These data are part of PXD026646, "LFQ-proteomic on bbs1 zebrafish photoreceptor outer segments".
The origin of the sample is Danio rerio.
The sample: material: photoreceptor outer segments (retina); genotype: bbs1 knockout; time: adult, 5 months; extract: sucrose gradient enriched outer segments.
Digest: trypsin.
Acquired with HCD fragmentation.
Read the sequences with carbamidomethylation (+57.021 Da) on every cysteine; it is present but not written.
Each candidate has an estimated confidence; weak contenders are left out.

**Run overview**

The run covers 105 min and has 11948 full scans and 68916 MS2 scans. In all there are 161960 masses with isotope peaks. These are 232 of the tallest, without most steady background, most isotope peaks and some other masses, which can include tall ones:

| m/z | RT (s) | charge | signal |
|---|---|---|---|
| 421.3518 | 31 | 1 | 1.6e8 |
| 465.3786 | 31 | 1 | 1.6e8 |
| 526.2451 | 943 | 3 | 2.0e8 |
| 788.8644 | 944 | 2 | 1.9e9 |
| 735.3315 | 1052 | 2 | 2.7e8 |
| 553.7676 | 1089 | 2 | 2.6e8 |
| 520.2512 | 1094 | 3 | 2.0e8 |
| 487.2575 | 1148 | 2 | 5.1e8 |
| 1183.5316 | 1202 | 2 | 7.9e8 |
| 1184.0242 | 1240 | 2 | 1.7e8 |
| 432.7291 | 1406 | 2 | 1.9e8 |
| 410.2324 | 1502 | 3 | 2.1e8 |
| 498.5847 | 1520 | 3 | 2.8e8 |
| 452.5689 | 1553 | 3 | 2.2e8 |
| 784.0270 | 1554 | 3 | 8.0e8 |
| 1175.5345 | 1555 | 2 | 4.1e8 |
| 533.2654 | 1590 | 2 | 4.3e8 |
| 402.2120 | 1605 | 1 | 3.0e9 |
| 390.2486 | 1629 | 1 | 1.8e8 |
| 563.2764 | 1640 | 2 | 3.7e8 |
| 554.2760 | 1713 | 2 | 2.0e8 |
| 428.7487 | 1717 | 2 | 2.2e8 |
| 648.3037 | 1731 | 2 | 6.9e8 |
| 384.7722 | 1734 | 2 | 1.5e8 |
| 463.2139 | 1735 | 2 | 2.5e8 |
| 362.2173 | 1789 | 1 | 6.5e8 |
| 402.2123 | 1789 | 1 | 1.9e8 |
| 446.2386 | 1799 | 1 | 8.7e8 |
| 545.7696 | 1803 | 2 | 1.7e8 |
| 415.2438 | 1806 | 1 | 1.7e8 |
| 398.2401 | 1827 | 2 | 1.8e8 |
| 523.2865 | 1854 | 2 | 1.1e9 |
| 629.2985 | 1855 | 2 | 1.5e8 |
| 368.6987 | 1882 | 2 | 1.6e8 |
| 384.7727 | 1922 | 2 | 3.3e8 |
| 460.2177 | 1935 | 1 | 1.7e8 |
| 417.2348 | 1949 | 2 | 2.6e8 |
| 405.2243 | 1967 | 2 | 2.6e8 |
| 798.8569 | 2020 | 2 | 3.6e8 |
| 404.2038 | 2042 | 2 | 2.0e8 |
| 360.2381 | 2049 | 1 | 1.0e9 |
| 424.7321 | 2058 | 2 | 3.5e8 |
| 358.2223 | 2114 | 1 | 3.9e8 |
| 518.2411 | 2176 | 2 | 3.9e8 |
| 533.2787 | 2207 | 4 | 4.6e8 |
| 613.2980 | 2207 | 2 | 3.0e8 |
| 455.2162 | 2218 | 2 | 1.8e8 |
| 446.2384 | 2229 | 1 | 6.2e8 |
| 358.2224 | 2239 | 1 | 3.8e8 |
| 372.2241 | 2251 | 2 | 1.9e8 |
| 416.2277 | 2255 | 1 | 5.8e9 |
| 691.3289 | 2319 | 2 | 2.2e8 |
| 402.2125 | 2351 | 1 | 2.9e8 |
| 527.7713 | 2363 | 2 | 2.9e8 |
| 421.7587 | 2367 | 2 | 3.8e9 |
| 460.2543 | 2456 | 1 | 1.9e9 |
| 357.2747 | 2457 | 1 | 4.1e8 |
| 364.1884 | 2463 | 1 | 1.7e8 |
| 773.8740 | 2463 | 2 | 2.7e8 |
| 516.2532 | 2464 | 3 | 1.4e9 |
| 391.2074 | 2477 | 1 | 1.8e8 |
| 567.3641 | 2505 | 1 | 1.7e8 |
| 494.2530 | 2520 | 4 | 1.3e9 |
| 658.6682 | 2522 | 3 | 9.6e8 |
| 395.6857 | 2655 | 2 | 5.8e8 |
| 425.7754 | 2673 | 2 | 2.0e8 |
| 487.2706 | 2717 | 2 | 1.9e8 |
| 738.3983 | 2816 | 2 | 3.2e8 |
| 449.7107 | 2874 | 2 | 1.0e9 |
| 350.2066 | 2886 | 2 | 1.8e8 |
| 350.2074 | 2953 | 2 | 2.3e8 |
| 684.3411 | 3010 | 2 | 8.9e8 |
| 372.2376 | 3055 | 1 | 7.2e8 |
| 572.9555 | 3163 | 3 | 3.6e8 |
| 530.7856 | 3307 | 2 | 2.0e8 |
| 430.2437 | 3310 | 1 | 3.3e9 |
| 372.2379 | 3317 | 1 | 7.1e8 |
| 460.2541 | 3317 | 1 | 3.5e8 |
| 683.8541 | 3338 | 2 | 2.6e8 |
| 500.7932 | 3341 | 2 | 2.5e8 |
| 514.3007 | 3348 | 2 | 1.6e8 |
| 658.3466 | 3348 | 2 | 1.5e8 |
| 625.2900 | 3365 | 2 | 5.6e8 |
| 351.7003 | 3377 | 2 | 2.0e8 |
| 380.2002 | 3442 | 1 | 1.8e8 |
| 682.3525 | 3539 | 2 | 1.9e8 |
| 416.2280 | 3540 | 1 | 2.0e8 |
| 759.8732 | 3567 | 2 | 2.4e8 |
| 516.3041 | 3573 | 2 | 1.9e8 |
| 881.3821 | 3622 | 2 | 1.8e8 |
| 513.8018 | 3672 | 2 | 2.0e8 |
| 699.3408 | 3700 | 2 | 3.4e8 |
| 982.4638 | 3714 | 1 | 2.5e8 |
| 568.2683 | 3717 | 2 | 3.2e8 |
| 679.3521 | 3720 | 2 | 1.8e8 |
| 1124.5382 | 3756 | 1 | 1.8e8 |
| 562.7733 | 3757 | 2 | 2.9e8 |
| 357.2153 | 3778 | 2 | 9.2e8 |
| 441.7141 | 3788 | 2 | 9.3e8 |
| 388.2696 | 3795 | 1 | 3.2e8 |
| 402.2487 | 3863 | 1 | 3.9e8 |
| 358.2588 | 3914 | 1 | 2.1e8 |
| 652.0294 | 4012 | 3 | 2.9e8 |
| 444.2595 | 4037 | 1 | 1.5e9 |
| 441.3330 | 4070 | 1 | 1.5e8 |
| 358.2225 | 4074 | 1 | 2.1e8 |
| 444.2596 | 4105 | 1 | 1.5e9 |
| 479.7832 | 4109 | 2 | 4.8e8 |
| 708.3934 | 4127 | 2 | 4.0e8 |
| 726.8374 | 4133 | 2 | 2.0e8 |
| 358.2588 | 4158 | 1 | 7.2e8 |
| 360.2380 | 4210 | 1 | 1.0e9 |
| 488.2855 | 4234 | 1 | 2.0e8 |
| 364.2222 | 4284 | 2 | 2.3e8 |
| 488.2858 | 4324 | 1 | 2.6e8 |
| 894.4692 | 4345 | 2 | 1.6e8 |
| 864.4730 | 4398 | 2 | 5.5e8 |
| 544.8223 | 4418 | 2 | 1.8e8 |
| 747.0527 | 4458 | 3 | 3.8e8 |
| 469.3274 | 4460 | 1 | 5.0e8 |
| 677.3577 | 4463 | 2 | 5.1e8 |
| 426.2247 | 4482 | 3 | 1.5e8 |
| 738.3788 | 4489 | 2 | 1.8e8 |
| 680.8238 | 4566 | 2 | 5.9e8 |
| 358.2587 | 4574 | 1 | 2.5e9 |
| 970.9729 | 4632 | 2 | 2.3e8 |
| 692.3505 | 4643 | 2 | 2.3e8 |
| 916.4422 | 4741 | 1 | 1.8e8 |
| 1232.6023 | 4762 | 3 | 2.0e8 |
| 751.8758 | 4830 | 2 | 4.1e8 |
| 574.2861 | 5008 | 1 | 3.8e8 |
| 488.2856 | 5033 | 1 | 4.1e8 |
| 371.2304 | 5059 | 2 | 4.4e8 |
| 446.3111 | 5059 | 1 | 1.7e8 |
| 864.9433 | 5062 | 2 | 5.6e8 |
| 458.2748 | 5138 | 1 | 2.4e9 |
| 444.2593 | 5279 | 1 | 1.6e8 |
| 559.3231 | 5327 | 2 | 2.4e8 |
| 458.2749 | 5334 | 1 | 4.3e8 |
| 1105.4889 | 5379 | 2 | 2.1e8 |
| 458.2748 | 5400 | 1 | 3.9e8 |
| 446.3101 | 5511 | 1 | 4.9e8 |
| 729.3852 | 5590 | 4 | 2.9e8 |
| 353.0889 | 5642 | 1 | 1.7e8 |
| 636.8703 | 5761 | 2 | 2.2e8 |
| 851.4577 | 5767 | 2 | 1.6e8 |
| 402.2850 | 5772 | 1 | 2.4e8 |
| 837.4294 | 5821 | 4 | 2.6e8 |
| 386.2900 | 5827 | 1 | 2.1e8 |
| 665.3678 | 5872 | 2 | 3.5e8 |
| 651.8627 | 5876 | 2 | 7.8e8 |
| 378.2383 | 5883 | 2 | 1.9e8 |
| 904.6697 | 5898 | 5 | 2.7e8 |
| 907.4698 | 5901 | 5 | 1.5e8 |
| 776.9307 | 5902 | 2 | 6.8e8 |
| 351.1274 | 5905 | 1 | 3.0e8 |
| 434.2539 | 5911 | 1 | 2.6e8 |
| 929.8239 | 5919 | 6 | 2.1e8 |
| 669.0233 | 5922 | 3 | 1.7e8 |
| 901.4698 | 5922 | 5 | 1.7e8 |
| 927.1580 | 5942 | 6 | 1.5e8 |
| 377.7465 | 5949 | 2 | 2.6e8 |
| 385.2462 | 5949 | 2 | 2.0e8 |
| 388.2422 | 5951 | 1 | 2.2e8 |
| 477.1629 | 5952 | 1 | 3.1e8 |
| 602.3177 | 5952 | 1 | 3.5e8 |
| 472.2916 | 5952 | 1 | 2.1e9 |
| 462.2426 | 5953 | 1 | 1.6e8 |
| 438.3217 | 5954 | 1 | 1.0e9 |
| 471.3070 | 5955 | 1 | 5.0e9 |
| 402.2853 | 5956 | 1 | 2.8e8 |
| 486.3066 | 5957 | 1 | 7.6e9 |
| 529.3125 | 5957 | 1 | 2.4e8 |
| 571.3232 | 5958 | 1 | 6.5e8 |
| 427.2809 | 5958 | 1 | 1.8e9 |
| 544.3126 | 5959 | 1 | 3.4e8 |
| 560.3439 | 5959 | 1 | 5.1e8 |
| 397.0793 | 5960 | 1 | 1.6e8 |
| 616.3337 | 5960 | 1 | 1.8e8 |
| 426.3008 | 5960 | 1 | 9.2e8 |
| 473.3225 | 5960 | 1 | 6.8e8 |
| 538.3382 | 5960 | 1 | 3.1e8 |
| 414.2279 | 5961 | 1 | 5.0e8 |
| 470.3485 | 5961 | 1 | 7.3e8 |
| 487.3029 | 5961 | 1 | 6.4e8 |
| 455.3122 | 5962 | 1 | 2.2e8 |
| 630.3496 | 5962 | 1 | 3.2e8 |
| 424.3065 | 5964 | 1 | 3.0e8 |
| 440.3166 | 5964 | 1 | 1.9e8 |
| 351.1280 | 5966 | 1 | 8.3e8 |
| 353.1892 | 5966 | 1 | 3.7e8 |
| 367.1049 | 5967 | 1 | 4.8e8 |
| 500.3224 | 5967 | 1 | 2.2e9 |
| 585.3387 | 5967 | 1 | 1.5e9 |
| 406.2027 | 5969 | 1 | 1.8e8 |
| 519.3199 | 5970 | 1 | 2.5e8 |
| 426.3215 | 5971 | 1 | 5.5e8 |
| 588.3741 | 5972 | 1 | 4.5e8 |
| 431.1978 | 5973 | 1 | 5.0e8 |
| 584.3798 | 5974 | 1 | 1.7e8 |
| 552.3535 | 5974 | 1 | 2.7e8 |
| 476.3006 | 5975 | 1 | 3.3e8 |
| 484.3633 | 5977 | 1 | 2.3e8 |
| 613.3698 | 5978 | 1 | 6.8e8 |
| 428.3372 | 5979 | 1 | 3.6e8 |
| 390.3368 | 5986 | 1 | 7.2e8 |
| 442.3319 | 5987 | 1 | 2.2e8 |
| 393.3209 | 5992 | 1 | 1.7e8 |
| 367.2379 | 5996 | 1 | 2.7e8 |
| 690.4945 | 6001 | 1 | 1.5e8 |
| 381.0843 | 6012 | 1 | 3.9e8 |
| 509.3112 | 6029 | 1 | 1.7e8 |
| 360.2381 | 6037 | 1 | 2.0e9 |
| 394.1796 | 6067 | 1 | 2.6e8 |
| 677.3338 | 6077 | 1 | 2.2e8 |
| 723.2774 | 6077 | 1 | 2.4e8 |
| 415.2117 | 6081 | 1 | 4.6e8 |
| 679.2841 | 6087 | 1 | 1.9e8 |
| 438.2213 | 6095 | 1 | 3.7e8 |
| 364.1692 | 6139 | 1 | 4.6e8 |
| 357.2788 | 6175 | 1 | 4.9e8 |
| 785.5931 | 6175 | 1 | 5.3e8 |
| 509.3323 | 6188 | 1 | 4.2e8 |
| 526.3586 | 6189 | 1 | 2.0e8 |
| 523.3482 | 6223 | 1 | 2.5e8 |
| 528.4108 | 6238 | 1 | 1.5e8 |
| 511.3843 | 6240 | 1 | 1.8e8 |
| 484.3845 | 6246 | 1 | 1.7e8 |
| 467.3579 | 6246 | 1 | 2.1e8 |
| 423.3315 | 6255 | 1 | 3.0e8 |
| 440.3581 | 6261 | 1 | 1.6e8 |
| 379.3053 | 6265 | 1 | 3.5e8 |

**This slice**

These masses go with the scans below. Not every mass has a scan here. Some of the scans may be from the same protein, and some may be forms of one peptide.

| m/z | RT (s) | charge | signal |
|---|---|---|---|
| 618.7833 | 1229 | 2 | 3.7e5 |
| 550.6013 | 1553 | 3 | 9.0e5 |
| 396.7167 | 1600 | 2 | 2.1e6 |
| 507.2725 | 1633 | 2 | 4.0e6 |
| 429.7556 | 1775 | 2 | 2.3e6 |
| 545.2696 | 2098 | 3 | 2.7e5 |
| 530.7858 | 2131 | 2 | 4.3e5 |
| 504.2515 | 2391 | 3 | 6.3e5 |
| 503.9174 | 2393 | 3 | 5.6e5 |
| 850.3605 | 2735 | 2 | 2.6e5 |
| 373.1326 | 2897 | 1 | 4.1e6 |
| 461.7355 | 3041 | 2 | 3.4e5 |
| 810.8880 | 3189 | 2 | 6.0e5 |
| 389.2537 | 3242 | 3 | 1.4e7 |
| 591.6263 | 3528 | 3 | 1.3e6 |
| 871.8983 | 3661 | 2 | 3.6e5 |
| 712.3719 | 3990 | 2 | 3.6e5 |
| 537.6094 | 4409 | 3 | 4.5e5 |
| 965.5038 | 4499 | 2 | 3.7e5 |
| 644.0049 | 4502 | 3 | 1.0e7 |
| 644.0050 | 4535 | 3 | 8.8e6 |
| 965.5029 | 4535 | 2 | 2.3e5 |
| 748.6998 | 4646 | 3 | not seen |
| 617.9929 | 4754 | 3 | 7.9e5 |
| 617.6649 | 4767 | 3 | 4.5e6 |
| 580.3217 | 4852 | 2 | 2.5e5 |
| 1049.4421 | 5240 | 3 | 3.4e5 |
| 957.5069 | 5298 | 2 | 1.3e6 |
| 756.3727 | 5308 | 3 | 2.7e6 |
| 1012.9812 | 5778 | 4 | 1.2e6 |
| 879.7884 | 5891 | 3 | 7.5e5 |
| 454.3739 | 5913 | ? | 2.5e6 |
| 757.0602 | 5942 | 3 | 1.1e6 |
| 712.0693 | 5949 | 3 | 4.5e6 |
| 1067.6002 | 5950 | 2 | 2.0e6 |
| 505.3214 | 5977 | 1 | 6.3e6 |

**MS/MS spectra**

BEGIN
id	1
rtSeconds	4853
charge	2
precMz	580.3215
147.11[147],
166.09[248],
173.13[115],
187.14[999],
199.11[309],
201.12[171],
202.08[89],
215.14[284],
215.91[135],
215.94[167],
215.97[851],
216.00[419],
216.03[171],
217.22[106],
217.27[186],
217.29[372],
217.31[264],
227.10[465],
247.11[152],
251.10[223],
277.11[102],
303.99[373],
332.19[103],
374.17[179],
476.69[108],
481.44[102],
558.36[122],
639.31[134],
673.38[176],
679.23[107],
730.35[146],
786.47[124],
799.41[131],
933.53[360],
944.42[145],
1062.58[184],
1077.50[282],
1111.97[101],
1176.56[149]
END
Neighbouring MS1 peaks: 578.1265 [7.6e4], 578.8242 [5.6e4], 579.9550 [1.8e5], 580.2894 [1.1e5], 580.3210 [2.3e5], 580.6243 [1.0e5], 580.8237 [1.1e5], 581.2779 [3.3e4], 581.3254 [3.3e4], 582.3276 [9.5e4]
Leading candidate: PEFIDIINAK
How sure: almost certain
Other possibilities: none in contention
Assigned peaks:
- 147.11: y1 +K
- 332.19: y3 +NA
- 558.36: y5 +II
- 673.38: y6 +D
- 786.47: y7 +I
- 933.53: y8 +F
- 1062.58: y9 +E
- 227.10: b2 +PE
- 374.17: b3 +F
- 201.12: y2-NH3
- 199.11: a2

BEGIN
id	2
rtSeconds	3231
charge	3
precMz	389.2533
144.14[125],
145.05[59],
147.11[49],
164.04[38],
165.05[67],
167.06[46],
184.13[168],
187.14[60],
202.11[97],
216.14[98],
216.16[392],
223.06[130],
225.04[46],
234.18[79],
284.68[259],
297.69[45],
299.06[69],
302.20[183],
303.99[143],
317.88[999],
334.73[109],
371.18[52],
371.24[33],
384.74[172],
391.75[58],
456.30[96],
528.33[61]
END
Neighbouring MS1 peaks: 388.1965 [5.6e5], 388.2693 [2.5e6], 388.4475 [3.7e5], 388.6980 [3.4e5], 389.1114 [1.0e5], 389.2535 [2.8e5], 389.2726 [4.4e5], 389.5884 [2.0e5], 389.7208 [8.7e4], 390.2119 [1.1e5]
Leading candidate: unassigned

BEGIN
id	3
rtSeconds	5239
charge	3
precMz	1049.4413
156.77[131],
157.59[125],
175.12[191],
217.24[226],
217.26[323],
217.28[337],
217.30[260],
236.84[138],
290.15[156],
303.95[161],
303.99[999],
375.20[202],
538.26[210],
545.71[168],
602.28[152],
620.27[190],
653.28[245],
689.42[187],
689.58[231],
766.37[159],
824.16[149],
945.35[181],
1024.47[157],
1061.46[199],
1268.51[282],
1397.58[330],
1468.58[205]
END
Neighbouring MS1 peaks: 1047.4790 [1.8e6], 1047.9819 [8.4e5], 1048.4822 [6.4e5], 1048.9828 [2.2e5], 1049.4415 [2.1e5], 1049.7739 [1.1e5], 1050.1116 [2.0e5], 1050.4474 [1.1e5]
Leading candidate: EAGHGPAPDEMLDEDLAEDEEEIDYAER selected as M+1
How sure: highly likely
Other possibilities: none in contention
Assigned peaks:
- 175.12: y1 +R
- 375.20: y3 +AE
- 538.26: y4 +Y
- 653.28: y5 +D
- 766.37: y6 +I
- 1024.47: y8 +EE
- 1268.51: y10 +DE
- 1397.58: y11 +E
- 1468.58: y12 +A
- 620.27: b7
- 602.28: b7-H2O

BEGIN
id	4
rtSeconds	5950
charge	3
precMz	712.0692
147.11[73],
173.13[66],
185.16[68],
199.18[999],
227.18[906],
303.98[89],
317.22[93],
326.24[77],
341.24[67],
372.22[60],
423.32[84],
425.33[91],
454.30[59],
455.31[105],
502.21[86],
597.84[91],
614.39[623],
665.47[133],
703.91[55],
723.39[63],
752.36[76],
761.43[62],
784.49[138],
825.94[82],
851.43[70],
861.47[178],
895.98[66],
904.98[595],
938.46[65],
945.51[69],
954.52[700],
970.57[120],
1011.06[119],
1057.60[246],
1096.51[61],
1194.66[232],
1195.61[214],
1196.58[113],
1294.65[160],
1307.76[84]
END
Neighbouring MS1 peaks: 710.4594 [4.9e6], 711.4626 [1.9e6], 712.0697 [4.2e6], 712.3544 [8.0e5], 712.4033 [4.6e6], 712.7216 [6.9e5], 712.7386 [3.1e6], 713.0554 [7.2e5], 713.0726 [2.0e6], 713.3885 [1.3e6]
Leading candidate: ILVSAEDVLHSWAVPSLGIK
How sure: almost certain
Other possibilities: none in contention
Assigned peaks:
- 147.11: y1 +K
- 317.22: y3 +GI
- 614.39: y6 +PSL
- 784.49: y8 +AV
- 970.57: y9 +W
- 1057.60: y10 +S
- 1194.66: y11 +H
- 597.84: y11++
- 1307.76: y12 +L
- 703.91: y13++ +V
- 761.43: y14++ +D
- 825.94: y15++ +E
- 861.47: y16++ +A
- 904.98: y17++ +S
- 954.52: y18++ +V
- 1011.06: y19++ +L
- 227.18: b2 +IL
- 326.24: b3 +V
- 895.98: y17-H2O++
- 945.51: y18-H2O++
- 199.18: a2

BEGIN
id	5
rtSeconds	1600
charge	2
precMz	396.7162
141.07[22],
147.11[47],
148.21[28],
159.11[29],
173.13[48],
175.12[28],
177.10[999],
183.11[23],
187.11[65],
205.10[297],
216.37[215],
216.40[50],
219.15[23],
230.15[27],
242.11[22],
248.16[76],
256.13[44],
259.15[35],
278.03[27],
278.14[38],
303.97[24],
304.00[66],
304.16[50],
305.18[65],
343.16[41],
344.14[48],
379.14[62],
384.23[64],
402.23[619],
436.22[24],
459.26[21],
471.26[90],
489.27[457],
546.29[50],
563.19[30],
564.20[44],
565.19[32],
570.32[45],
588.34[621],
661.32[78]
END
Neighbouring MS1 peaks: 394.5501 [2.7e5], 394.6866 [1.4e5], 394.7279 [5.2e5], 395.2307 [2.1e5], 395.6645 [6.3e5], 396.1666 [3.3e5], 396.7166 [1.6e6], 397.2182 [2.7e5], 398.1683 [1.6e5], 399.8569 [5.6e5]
Leading candidate: GFVSPGTK
How sure: almost certain
Other possibilities: none in contention
Assigned peaks:
- 147.11: y1 +K
- 248.16: y2 +T
- 305.18: y3 +G
- 402.23: y4 +P
- 489.27: y5 +S
- 588.34: y6 +V
- 205.10: b2 +GF
- 304.16: b3 +V
- 230.15: y2-H2O
- 384.23: y4-H2O
- 471.26: y5-H2O
- 570.32: y6-H2O
- 177.10: a2
- 159.11: internal VS-CO
- 187.11: internal VS
- 242.11: internal SPG
- 256.13: internal PGT
- 343.16: internal SPGT

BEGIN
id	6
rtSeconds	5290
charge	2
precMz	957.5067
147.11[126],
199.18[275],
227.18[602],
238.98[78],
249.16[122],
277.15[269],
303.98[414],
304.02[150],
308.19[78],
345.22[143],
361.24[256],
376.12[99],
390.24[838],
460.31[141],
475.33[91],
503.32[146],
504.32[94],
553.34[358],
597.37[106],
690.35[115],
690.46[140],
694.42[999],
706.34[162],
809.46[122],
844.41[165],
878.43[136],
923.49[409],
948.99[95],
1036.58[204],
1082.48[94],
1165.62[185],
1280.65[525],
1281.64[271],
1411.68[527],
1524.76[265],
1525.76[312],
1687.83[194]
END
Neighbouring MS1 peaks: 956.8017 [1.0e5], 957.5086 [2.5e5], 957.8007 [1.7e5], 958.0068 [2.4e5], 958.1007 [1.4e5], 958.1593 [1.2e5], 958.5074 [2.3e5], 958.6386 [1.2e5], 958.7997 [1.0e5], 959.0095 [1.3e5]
Leading candidate: ILYLMDEINDPHVTIK
How sure: almost certain
Other possibilities: none in contention
Assigned peaks:
- 147.11: y1 +K
- 361.24: y3 +TI
- 460.31: y4 +V
- 597.37: y5 +H
- 694.42: y6 +P
- 809.46: y7 +D
- 923.49: y8 +N
- 1036.58: y9 +I
- 1165.62: y10 +E
- 1280.65: y11 +D
- 1411.68: y12 +M
- 706.34: y12++
- 1524.76: y13 +L
- 1687.83: y14 +Y
- 844.41: y14++
- 227.18: b2 +IL
- 390.24: b3 +Y
- 503.32: b4 +L
- 878.43: b7 +MDE
- 199.18: a2
- 475.33: a4
- 948.99: precursor-NH3++
- 249.16: internal LY-CO
- 277.15: internal LY
- 376.12: internal MDE
- 1525.76: y13 isotope

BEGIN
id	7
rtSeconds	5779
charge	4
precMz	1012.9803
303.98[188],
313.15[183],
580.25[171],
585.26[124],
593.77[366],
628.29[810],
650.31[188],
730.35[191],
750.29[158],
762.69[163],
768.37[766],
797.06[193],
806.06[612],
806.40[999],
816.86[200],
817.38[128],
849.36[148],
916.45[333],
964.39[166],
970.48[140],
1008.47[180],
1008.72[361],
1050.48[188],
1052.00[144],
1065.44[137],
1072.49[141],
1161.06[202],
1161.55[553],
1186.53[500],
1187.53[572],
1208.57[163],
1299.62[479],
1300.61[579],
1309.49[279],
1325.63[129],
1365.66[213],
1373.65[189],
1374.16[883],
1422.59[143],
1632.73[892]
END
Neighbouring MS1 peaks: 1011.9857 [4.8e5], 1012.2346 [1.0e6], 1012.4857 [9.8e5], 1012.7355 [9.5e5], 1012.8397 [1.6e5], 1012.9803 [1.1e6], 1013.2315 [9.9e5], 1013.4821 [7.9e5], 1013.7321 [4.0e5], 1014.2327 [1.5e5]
Leading candidate: NSIHDFQAHPEFIITDSVHNIPLIDETDVDDESER selected as M+1
How sure: highly likely
Other possibilities: none in contention
Assigned peaks:
- 750.29: y6
- 849.36: y7 +V
- 964.39: y8 +D
- 1065.44: y9 +T
- 1309.49: y11 +DE
- 1422.59: y12 +I
- 1632.73: y14 +PL
- 816.86: y14++
- 1050.48: b9
- 730.35: b19+++
- 768.37: b20+++ +N
- 806.06: b21+++ +I
- 1008.47: precursor-NH3++++
- 806.40: b21+++ isotope
- 1008.72: precursor-NH3++++ isotope

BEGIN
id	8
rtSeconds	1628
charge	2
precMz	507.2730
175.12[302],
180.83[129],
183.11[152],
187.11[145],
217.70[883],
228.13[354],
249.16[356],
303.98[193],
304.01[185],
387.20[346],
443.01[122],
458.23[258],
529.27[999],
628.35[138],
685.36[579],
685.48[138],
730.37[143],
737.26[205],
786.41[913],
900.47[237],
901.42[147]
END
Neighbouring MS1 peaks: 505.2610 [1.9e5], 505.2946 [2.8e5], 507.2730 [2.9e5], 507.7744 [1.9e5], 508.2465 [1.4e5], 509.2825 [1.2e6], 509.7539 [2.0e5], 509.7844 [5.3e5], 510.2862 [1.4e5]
Leading candidate: INTGVAAPDR
How sure: almost certain
Other possibilities: none in contention
Assigned peaks:
- 175.12: y1 +R
- 387.20: y3 +PD
- 458.23: y4 +A
- 529.27: y5 +A
- 628.35: y6 +V
- 685.36: y7 +G
- 786.41: y8 +T
- 900.47: y9 +N
- 228.13: b2 +IN

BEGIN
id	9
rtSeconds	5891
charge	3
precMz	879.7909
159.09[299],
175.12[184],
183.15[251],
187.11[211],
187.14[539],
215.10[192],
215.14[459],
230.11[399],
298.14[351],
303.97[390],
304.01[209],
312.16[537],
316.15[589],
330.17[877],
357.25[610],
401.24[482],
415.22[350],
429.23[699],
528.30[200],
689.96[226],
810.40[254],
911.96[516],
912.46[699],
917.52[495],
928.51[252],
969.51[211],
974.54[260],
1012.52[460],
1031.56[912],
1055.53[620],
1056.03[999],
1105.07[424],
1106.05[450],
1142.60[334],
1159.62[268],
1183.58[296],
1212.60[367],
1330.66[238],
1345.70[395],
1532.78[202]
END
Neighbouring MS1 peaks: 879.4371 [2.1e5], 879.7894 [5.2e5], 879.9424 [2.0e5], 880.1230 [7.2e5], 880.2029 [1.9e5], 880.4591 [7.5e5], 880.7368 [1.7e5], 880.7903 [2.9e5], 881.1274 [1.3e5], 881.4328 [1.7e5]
Leading candidate: ITDVVSSLGFSWWQGGPPHTQPLK
How sure: highly likely
Other possibilities: none in contention
Assigned peaks:
- 357.25: y3 +PLK
- 917.52: y8
- 974.54: y9 +G
- 1031.56: y10 +G
- 1159.62: y11 +Q
- 1345.70: y12 +W
- 911.96: y16++
- 1055.53: y19++ +SSL
- 1105.07: y20++ +V
- 215.14: b2 +IT
- 330.17: b3 +D
- 429.23: b4 +V
- 528.30: b5 +V
- 1142.60: y11-NH3
- 312.16: b3-H2O
- 187.14: a2
- 401.24: a4
- 187.11: internal VS
- 215.10: internal DV
- 230.11: internal TQ
- 298.14: internal TDV-H2O
- 316.15: internal TDV
- 415.22: internal TDVV
- 159.09: immonium W
- 912.46: y16++ isotope
- 1056.03: y19++ isotope

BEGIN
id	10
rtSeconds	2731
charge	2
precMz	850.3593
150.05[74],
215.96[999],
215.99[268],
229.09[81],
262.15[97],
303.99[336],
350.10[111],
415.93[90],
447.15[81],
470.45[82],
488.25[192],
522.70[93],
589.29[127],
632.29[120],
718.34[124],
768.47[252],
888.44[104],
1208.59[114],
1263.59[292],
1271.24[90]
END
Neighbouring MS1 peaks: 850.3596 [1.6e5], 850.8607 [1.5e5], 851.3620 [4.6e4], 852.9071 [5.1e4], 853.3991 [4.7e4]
Leading candidate: DSM(ox)SPYDGLETPESR
How sure: almost certain
Other possibilities: none in contention
Assigned peaks:
- 262.15: y2 +SR
- 488.25: y4 +PE
- 589.29: y5 +T
- 718.34: y6 +E
- 888.44: y8 +GL
- 1263.59: y11 +PYD
- 632.29: y11++
- 350.10: b3 +DSM(ox)

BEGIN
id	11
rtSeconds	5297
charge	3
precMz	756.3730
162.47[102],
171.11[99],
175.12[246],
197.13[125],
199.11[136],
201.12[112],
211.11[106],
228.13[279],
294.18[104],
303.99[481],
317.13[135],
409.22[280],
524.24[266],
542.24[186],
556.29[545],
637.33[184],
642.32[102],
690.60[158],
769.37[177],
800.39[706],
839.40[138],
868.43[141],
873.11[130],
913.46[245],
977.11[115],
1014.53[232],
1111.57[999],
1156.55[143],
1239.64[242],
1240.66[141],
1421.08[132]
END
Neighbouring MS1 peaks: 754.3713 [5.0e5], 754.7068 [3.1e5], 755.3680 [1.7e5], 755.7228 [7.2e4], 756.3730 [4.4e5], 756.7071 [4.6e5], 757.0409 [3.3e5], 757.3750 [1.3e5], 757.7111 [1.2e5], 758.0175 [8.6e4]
Leading candidate: LNPDTEVVCGAPTIYLDYAR
How sure: almost certain
Other possibilities: none in contention
Assigned peaks:
- 175.12: y1 +R
- 409.22: y3 +YA
- 524.24: y4 +D
- 637.33: y5 +L
- 800.39: y6 +Y
- 1014.53: y8 +TI
- 1111.57: y9 +P
- 556.29: y9++
- 1239.64: y11 +GA
- 228.13: b2 +LN
- 769.37: b7
- 868.43: b8 +V
- 211.11: b2-NH3
- 171.11: internal PT-CO
- 199.11: internal PT
- 317.13: internal VCG
- 542.24: internal PDTEV

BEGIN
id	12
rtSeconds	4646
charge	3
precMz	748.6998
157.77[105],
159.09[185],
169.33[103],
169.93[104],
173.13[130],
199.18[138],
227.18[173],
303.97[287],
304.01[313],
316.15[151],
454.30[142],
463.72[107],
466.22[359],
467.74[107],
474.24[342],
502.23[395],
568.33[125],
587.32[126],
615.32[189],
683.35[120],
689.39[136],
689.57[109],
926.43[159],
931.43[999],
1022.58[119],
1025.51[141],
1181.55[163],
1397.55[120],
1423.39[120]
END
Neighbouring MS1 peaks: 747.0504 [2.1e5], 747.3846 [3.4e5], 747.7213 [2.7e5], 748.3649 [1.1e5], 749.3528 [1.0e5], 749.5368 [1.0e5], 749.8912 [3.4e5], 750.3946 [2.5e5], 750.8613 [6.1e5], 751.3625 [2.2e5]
Leading candidate: SMITHLEGGVSSLPQEEWSR selected as M+1
How sure: about even
Other possibilities: none in contention
Assigned peaks:
- 931.43: y7
- 466.22: y7++
- 683.35: b6
- 926.43: b9 +EGG
- 463.72: b9++
- 1025.51: b10 +V
- 1181.55: b12-H2O
- 159.09: immonium W

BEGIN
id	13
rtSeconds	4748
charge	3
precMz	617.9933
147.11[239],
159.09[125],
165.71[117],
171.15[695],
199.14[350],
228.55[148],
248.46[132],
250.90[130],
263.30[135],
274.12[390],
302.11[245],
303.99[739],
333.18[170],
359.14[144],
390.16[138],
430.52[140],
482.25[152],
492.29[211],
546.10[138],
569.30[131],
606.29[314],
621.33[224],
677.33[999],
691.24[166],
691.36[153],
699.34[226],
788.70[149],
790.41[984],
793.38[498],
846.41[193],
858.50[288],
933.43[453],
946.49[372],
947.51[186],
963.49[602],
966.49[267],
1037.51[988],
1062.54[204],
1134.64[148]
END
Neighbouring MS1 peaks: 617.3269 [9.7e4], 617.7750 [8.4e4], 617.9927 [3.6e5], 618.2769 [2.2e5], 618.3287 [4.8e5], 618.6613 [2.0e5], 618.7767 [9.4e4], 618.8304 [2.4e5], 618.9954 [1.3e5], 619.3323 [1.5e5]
Leading candidate: VAHALEN(deam)GLGVIACIGEK
How sure: highly likely
Other possibilities: none in contention
Assigned peaks:
- 147.11: y1 +K
- 333.18: y3 +GE
- 606.29: y5 +CI
- 677.33: y6 +A
- 790.41: y7 +I
- 946.49: y9 +GV
- 492.29: b5
- 621.33: b6 +E
- 793.38: b8 +N(deam)G
- 963.49: b10 +LG
- 482.25: b10++
- 1062.54: b11 +V
- 274.12: internal CI

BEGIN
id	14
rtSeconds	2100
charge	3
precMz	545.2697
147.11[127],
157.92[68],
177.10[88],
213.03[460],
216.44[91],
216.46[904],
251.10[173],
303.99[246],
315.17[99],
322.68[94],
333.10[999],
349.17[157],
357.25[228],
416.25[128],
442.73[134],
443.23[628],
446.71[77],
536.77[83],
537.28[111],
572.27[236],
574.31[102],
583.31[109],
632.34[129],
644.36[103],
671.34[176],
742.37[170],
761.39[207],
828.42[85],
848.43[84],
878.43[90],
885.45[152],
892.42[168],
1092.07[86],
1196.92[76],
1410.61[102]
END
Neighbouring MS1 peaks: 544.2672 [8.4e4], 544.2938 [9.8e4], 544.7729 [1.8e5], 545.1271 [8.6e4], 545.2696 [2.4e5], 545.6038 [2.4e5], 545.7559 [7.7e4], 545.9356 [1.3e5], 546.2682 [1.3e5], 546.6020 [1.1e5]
Leading candidate: KQDEAVAMEM(ox)QPLK
How sure: almost certain
Other possibilities: none in contention
Assigned peaks:
- 147.11: y1 +K
- 357.25: y3 +PL
- 632.34: y5 +M(ox)Q
- 761.39: y6 +E
- 892.42: y7 +M
- 572.27: b5
- 671.34: b6 +V
- 742.37: b7 +A

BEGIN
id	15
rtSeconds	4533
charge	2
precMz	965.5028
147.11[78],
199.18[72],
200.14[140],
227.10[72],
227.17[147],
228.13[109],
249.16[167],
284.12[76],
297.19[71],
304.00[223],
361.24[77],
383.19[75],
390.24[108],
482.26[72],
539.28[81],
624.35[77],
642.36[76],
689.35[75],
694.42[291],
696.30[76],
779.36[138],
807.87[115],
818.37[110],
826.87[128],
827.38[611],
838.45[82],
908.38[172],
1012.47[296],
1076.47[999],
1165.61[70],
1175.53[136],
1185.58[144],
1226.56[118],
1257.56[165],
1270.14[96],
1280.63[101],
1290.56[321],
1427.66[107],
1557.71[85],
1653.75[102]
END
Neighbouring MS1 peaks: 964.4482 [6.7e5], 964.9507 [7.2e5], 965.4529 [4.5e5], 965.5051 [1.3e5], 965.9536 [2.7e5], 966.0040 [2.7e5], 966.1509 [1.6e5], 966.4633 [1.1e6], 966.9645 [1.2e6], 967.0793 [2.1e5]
Against scan 6, this peptide measures about 15.99 Da heavier. Recurring here: that scan's b2, b3, y1, y3, y6, y10 and y11. Moved by the same mass: scan 6's y12 to 1427.66.
Leading candidate: ILYLM(ox)DEINDPHVTIK
How sure: almost certain
Other possibilities: none in contention
Assigned peaks:
- 147.11: y1 +K
- 361.24: y3 +TI
- 694.42: y6 +PHV
- 1165.61: y10
- 1280.63: y11 +D
- 1427.66: y12 +M(ox)
- 227.17: b2 +IL
- 390.24: b3 +Y
- 1653.75: b14-NH3
- 827.38: b14-NH3++
- 199.18: a2
Apparently also in the isolation window: GFIGPGIDVPAPDM(ox)STGER/2 at m/z 966.46, with b7 642.36, y6 696.30, y10 1076.47, y11 1175.53, y12 1290.56, y15 1557.71

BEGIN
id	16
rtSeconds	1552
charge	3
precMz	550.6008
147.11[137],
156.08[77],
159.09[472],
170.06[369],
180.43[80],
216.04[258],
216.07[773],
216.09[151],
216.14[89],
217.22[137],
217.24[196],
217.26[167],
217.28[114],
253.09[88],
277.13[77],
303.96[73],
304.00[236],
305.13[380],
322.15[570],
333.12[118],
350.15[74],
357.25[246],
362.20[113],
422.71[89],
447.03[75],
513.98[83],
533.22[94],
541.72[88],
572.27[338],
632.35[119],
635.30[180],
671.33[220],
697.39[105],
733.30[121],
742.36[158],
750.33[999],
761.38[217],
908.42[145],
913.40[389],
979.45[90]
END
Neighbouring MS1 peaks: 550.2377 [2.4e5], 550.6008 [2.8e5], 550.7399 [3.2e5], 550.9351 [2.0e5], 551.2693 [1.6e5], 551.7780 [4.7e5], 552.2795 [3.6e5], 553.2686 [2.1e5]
Relative to scan 14, the neutral mass is about 15.99 Da heavier. Recurring here: scan 14's b5, b6, b7, y1, y3, y5 and y6. Shifted by that mass: that scan's y7 to 908.42.
Leading candidate: KQDEAVAM(ox)EM(ox)QPLK
How sure: almost certain
Other possibilities: none in contention
Assigned peaks:
- 147.11: y1 +K
- 357.25: y3 +PL
- 632.35: y5 +M(ox)Q
- 761.38: y6 +E
- 908.42: y7 +M(ox)
- 979.45: y8 +A
- 572.27: b5
- 671.33: b6 +V
- 742.36: b7 +A
- 697.39: y6-CH4SO

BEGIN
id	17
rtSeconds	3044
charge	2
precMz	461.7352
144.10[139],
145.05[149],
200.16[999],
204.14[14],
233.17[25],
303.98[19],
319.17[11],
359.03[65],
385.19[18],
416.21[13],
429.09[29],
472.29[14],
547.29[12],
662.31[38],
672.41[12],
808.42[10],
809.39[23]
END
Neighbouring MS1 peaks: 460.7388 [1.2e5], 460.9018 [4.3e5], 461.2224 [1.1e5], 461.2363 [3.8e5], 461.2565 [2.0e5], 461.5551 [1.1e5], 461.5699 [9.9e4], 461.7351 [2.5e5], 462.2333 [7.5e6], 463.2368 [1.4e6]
Leading candidate: IFDIDSGR
How sure: highly likely
Other possibilities: none in contention
Assigned peaks:
- 319.17: y3 +SGR
- 547.29: y5 +ID
- 662.31: y6 +D
- 809.39: y7 +F
- 233.17: a2

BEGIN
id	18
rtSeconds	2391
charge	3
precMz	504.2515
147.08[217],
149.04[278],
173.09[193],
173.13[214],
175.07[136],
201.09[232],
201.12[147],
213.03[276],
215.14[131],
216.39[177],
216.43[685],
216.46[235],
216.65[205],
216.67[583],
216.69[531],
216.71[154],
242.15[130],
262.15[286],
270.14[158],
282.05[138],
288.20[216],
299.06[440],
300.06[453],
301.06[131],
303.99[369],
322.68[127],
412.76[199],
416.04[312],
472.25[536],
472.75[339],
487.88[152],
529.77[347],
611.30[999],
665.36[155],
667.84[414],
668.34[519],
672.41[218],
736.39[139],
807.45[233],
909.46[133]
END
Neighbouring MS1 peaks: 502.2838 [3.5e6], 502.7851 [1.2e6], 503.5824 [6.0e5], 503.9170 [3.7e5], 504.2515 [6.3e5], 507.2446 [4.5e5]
Leading candidate: SSLYDGIERPESR selected as M+2
How sure: almost certain
Other possibilities: none in contention
Assigned peaks:
- 262.15: y2 +SR
- 322.68: y5++ +RPE
- 472.25: y8++ +GIE
- 529.77: y9++ +D
- 611.30: y10++ +Y
- 667.84: y11++ +L
- 175.07: b2 +SS
- 270.14: b3-H2O
- 147.08: a2
- 668.34: y11++ isotope

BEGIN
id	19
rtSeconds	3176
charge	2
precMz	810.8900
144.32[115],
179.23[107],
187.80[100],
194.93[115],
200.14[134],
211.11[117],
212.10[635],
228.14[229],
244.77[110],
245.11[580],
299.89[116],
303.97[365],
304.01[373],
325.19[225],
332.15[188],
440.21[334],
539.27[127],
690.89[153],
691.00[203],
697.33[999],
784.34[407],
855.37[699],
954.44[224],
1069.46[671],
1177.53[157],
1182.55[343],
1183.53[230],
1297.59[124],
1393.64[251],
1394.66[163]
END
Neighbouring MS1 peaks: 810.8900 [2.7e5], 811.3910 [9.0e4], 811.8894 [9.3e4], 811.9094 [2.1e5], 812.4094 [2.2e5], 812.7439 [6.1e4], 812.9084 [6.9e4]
Leading candidate: LNPNIDVAAQN(deam)CYK
How sure: more likely than not
Other possibilities: LNPNIDVAAQ(deam)NCYK, less likely
Positional isomers that this scan does not fully resolve.
Assigned peaks, taking the likeliest candidate:
- 784.34: y6
- 855.37: y7 +A
- 954.44: y8 +V
- 1069.46: y9 +D
- 1182.55: y10 +I
- 1393.64: y12 +PN
- 697.33: y12++
- 228.14: b2 +LN
- 325.19: b3 +P
- 211.11: b2-NH3
- 200.14: a2
- 212.10: internal NP
- 440.21: internal PNID

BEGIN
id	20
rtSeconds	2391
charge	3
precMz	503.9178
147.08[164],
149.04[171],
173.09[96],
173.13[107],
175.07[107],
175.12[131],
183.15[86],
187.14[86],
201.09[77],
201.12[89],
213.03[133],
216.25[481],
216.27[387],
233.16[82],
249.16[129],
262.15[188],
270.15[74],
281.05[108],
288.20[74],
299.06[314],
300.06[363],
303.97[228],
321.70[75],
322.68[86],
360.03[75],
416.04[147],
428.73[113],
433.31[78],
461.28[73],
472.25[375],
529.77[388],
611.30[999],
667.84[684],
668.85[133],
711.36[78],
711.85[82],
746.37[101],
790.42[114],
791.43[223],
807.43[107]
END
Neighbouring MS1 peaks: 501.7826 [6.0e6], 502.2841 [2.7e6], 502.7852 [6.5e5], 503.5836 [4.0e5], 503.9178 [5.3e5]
Leading candidate: SSLYDGIERPESR selected as M+1
How sure: almost certain
Other possibilities: none in contention
Assigned peaks:
- 175.12: y1 +R
- 262.15: y2 +S
- 322.68: y5++ +RPE
- 472.25: y8++ +GIE
- 529.77: y9++ +D
- 611.30: y10++ +Y
- 667.84: y11++ +L
- 711.36: y12++ +S
- 175.07: b2 +SS
- 270.15: b3-H2O
- 147.08: a2
- 173.13: internal SL-CO
- 201.12: internal SL

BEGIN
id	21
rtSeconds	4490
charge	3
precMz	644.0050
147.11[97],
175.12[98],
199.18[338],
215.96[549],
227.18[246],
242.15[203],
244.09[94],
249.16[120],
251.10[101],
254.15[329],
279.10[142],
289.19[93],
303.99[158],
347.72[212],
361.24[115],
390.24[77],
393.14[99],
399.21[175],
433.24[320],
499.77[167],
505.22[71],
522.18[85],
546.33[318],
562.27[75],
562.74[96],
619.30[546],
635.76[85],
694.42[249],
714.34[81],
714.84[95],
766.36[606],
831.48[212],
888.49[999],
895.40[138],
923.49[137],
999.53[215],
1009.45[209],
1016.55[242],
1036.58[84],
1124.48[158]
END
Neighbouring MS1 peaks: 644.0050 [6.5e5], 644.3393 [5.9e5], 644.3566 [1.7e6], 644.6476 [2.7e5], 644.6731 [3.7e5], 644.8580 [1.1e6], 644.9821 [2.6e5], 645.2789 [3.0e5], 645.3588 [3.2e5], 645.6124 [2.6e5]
The same neutral mass as scan 15, in a different charge state. The peaks in common include that scan's b2, b3, y1, y3 and y6.
Leading candidate: ILYLM(ox)DEINDPHVTIK
How sure: almost certain
Other possibilities: none in contention
Assigned peaks:
- 147.11: y1 +K
- 361.24: y3 +TI
- 694.42: y6 +PHV
- 347.72: y6++
- 923.49: y8 +ND
- 1036.58: y9 +I
- 714.34: y12++ +M(ox)DE
- 227.18: b2 +IL
- 390.24: b3 +Y
- 199.18: a2
- 714.84: y12++ isotope

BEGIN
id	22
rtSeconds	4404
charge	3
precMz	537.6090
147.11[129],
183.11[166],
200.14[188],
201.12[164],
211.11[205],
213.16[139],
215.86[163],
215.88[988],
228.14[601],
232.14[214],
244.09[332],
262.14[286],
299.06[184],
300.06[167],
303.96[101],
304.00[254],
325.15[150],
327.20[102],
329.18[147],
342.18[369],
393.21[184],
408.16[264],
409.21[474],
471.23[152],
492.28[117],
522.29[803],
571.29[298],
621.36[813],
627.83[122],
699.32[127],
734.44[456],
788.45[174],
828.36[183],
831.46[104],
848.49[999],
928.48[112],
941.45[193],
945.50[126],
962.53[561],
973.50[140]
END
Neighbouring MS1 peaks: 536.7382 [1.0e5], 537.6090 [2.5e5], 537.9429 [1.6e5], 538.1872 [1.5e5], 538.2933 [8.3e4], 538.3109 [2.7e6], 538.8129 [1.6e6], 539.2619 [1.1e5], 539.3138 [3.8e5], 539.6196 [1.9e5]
Leading candidate: AGDIITVLEQHSDGR
How sure: highly likely
Other possibilities: none in contention
Assigned peaks:
- 232.14: y2 +GR
- 699.32: y6
- 828.36: y7 +E
- 941.45: y8 +L
- 471.23: y8++
- 571.29: y10++ +TV
- 627.83: y11++ +I
- 244.09: b3 +AGD

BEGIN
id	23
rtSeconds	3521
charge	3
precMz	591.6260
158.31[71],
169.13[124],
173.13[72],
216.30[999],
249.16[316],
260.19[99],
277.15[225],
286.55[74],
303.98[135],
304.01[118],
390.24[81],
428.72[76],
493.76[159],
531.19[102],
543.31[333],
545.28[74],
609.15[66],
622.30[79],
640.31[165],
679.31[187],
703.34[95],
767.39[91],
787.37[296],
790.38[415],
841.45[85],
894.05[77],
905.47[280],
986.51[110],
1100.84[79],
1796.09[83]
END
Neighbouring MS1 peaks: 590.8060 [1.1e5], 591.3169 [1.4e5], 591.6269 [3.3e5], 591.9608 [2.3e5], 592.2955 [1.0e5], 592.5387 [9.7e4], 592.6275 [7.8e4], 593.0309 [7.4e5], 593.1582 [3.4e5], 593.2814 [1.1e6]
Leading candidate: NTSHTVFPVSCPADLK
How sure: highly likely
Other possibilities: none in contention
Assigned peaks:
- 260.19: y2 +LK
- 543.31: y5 +PAD
- 703.34: y6 +C
- 790.38: y7 +S
- 986.51: y9 +PV
- 493.76: y9++
- 640.31: b6
- 787.37: b7 +F
- 622.30: b6-H2O

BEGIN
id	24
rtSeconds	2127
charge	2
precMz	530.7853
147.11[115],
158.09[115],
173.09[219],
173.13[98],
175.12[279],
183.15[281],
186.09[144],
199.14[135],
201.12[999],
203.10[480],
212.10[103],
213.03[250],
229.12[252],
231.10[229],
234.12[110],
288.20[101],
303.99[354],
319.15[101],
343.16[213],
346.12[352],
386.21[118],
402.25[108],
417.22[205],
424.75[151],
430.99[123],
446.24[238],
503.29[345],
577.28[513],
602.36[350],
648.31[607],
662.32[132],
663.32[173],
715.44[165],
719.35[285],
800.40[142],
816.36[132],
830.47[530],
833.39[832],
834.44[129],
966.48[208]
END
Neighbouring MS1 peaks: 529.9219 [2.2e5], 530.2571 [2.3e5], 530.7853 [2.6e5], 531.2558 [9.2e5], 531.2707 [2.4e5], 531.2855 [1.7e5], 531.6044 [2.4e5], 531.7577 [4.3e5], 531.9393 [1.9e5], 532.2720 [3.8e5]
Leading candidate: TEDLVTVQR
How sure: almost certain
Other possibilities: none in contention
Assigned peaks:
- 175.12: y1 +R
- 402.25: y3 +VQ
- 503.29: y4 +T
- 602.36: y5 +V
- 715.44: y6 +L
- 830.47: y7 +D
- 231.10: b2 +TE
- 346.12: b3 +D
- 158.09: y1-NH3
- 203.10: a2
Apparently also in the isolation window: DINAAMAAER/2 at m/z 531.26, with b2 229.12, b3 343.16, y4 446.24, y5 577.28, y6 648.31, y7 719.35, y8 833.39

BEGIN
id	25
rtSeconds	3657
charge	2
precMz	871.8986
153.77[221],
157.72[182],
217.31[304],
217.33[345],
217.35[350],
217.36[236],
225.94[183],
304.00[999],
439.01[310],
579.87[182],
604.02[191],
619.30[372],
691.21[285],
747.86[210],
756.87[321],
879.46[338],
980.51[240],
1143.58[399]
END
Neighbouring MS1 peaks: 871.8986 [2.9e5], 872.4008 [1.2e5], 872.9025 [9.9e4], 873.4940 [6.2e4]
Leading candidate: DDPNGTYTFITGGAGEK
How sure: highly likely
Other possibilities: none in contention
Assigned peaks:
- 619.30: y7
- 879.46: y9 +FI
- 980.51: y10 +T
- 1143.58: y11 +Y
- 756.87: y15++
- 747.86: y15-H2O++

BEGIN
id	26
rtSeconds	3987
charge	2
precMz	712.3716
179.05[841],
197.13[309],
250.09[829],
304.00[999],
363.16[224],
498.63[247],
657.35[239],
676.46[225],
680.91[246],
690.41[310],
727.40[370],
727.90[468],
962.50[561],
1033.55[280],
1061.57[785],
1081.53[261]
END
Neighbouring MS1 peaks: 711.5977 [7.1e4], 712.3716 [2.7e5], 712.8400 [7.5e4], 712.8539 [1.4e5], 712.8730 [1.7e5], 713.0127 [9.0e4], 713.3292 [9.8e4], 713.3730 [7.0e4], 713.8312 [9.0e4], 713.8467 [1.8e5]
Leading candidate: VAHALENGLGVIAC
How sure: highly likely
Other possibilities: none in contention
Assigned peaks:
- 179.05: y1 +C
- 250.09: y2 +A
- 363.16: y3 +I
- 962.50: b10
- 1061.57: b11 +V

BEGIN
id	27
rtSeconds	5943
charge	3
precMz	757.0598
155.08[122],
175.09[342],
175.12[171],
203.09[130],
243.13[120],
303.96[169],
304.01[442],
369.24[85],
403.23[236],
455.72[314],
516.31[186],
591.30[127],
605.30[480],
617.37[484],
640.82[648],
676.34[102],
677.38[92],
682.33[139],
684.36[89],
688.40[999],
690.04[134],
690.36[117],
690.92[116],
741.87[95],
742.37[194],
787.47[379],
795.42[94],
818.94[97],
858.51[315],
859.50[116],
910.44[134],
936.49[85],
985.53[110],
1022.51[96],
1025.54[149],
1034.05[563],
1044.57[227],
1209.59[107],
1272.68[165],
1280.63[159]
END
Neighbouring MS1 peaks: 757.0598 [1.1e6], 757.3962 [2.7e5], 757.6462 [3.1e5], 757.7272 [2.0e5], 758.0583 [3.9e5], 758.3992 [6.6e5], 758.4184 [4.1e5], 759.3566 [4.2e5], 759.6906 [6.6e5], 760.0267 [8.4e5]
Leading candidate: MAPGYLNHLDLGEAVATLVER
How sure: almost certain
Other possibilities: none in contention
Assigned peaks:
- 175.12: y1 +R
- 403.23: y3 +VE
- 516.31: y4 +L
- 617.37: y5 +T
- 688.40: y6 +A
- 787.47: y7 +V
- 858.51: y8 +A
- 1044.57: y10 +GE
- 1272.68: y12 +DL
- 818.94: y15++ +NHL
- 985.53: y18++ +GYL
- 1034.05: y19++ +P
- 203.09: b2 +MA
- 1025.54: y19-NH3++
- 175.09: a2
- 155.08: internal PG
- 682.33: internal PGYLNH

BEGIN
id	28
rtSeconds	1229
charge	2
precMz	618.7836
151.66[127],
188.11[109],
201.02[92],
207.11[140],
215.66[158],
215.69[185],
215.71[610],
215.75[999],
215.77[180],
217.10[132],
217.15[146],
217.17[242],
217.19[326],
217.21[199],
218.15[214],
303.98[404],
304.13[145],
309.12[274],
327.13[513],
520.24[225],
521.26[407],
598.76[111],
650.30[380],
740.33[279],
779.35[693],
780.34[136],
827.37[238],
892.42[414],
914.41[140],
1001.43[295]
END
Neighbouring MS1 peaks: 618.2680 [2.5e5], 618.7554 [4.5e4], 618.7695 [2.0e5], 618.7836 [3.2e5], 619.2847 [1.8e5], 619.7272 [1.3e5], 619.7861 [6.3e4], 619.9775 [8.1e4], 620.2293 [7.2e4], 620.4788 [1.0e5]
Leading candidate: ESQLEESTDAK
How sure: almost certain
Other possibilities: none in contention
Assigned peaks:
- 218.15: y2 +AK
- 521.26: y5 +STD
- 650.30: y6 +E
- 779.35: y7 +E
- 892.42: y8 +L
- 327.13: b3-H2O

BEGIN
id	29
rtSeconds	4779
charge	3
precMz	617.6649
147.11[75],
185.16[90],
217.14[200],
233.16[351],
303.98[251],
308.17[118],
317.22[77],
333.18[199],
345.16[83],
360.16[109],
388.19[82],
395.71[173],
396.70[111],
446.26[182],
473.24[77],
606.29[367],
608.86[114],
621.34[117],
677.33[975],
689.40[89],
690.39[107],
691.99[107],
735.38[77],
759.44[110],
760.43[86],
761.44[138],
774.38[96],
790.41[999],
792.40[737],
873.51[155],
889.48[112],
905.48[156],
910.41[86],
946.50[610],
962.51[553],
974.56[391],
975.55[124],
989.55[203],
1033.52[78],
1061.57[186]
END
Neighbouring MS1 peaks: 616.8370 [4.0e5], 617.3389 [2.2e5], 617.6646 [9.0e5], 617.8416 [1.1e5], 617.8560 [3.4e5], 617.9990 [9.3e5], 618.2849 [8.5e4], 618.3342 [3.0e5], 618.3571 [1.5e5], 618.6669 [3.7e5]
Compared with scan 13, the neutral mass is about 0.99 Da lighter. Recurring here: that scan's b6, y1, y3, y5, y6, y7 and y9. Shifted by that mass: that scan's b8 to 792.40, b10 to 962.51, b11 to 1061.57.
Leading candidate: VAHALENGLGVIACIGEK
How sure: almost certain
Other possibilities: none in contention
Assigned peaks:
- 147.11: y1 +K
- 333.18: y3 +GE
- 446.26: y4 +I
- 606.29: y5 +C
- 677.33: y6 +A
- 790.41: y7 +I
- 395.71: y7++
- 889.48: y8 +V
- 946.50: y9 +G
- 308.17: b3 +VAH
- 621.34: b6 +ALE
- 735.38: b7 +N
- 792.40: b8 +G
- 396.70: b8++
- 905.48: b9 +L
- 962.51: b10 +G
- 1061.57: b11 +V
- 774.38: b8-H2O
- 388.19: b8-NH3++
- 473.24: b10-NH3++
- 345.16: internal IAC

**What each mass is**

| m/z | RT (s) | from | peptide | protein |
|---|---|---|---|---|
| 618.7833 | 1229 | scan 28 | ESQLEESTDAK | si:dkeyp-9d4.3 |
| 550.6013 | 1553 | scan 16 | KQDEAVAM(ox)EM(ox)QPLK | atp2b3a |
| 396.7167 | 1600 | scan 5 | GFVSPGTK | si:dkey-238o13.4 |
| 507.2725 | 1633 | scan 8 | INTGVAAPDR | si:dkey-238o13.4 |
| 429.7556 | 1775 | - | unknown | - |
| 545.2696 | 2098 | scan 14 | KQDEAVAMEM(ox)QPLK | atp2b3a |
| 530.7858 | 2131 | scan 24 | TEDLVTVQR | si:dkeyp-9d4.3 |
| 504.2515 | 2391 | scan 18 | SSLYDGIERPESR selected as M+2 | atp2b3a |
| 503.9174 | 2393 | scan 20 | SSLYDGIERPESR selected as M+1 | atp2b3a |
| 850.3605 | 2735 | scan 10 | DSM(ox)SPYDGLETPESR | a variant or close relative of atp2b3a |
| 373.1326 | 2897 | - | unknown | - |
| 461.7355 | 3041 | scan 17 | IFDIDSGR | atp2b3a |
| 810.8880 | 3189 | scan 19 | LNPNIDVAAQN(deam)CYK (site uncertain) | a variant or close relative of tpi1b |
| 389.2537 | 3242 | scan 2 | unknown | - |
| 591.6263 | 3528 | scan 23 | NTSHTVFPVSCPADLK | si:dkey-238o13.4 |
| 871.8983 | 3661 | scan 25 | DDPNGTYTFITGGAGEK | si:dkey-238o13.4 |
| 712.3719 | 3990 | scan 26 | VAHALENGLGVIAC | tpi1b |
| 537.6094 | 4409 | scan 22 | AGDIITVLEQHSDGR | si:dkeyp-9d4.3 |
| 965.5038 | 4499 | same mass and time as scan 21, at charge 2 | ILYLM(ox)DEINDPHVTIK | mt-co2 |
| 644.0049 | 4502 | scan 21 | ILYLM(ox)DEINDPHVTIK | mt-co2 |
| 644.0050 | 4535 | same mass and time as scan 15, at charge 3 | ILYLM(ox)DEINDPHVTIK | mt-co2 |
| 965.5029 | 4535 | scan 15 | ILYLM(ox)DEINDPHVTIK | mt-co2 |
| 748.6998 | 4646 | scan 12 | SMITHLEGGVSSLPQEEWSR selected as M+1 (uncertain) | si:dkeyp-9d4.3, if the peptide is right |
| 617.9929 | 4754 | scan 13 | VAHALEN(deam)GLGVIACIGEK | tpi1b |
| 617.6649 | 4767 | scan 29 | VAHALENGLGVIACIGEK | tpi1b |
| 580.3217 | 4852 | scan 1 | PEFIDIINAK | tpi1b |
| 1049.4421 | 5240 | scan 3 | EAGHGPAPDEMLDEDLAEDEEEIDYAER selected as M+1 | atp2b3a |
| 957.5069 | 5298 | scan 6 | ILYLMDEINDPHVTIK | mt-co2 |
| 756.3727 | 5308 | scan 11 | LNPDTEVVCGAPTIYLDYAR | tpi1b |
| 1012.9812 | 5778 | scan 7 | NSIHDFQAHPEFIITDSVHNIPLIDETDVDDESER selected as M+1 | atp2b3a |
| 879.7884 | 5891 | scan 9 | ITDVVSSLGFSWWQGGPPHTQPLK | si:dkey-238o13.4 |
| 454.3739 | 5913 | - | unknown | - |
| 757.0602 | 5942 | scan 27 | MAPGYLNHLDLGEAVATLVER | si:dkey-238o13.4 |
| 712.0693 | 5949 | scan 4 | ILVSAEDVLHSWAVPSLGIK | mt-co2 |
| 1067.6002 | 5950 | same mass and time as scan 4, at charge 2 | ILVSAEDVLHSWAVPSLGIK | mt-co2 |
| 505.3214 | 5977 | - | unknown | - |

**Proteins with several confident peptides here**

- Scans 1, 11, 13, 19, 26 and 29: 5 peptides of Triosephosphate isomerase B (tpi1b, Q90XG0) or of its close relatives.
- Scans 3, 7, 10, 14, 16, 17, 18 and 20: 6 peptides of Calcium-transporting ATPase (atp2b3a, A0A8M2BEB4) or of its close relatives.
- Scans 4, 6, 15 and 21: 2 peptides of Cytochrome c oxidase subunit 2 (mt-co2, Q9MIY7). These scans cover residues 83-98 and 152-171 of its 230 residues.
- Scans 5, 8, 9, 23, 25 and 27: 6 peptides of Si:dkey-238o13.4 (si:dkey-238o13.4, A5WVN8). These scans cover residues 47-54, 84-107, 133-149, 188-218 and 220-235 of its 243 residues.
- Scans 22, 24 and 28: 3 peptides of Caskin-1 isoform X1 (si:dkeyp-9d4.3, A0A8M3AXR1). These scans cover residues 13-21, 302-316 and 732-742 of its 1558 residues. Scan 12 may belong here too.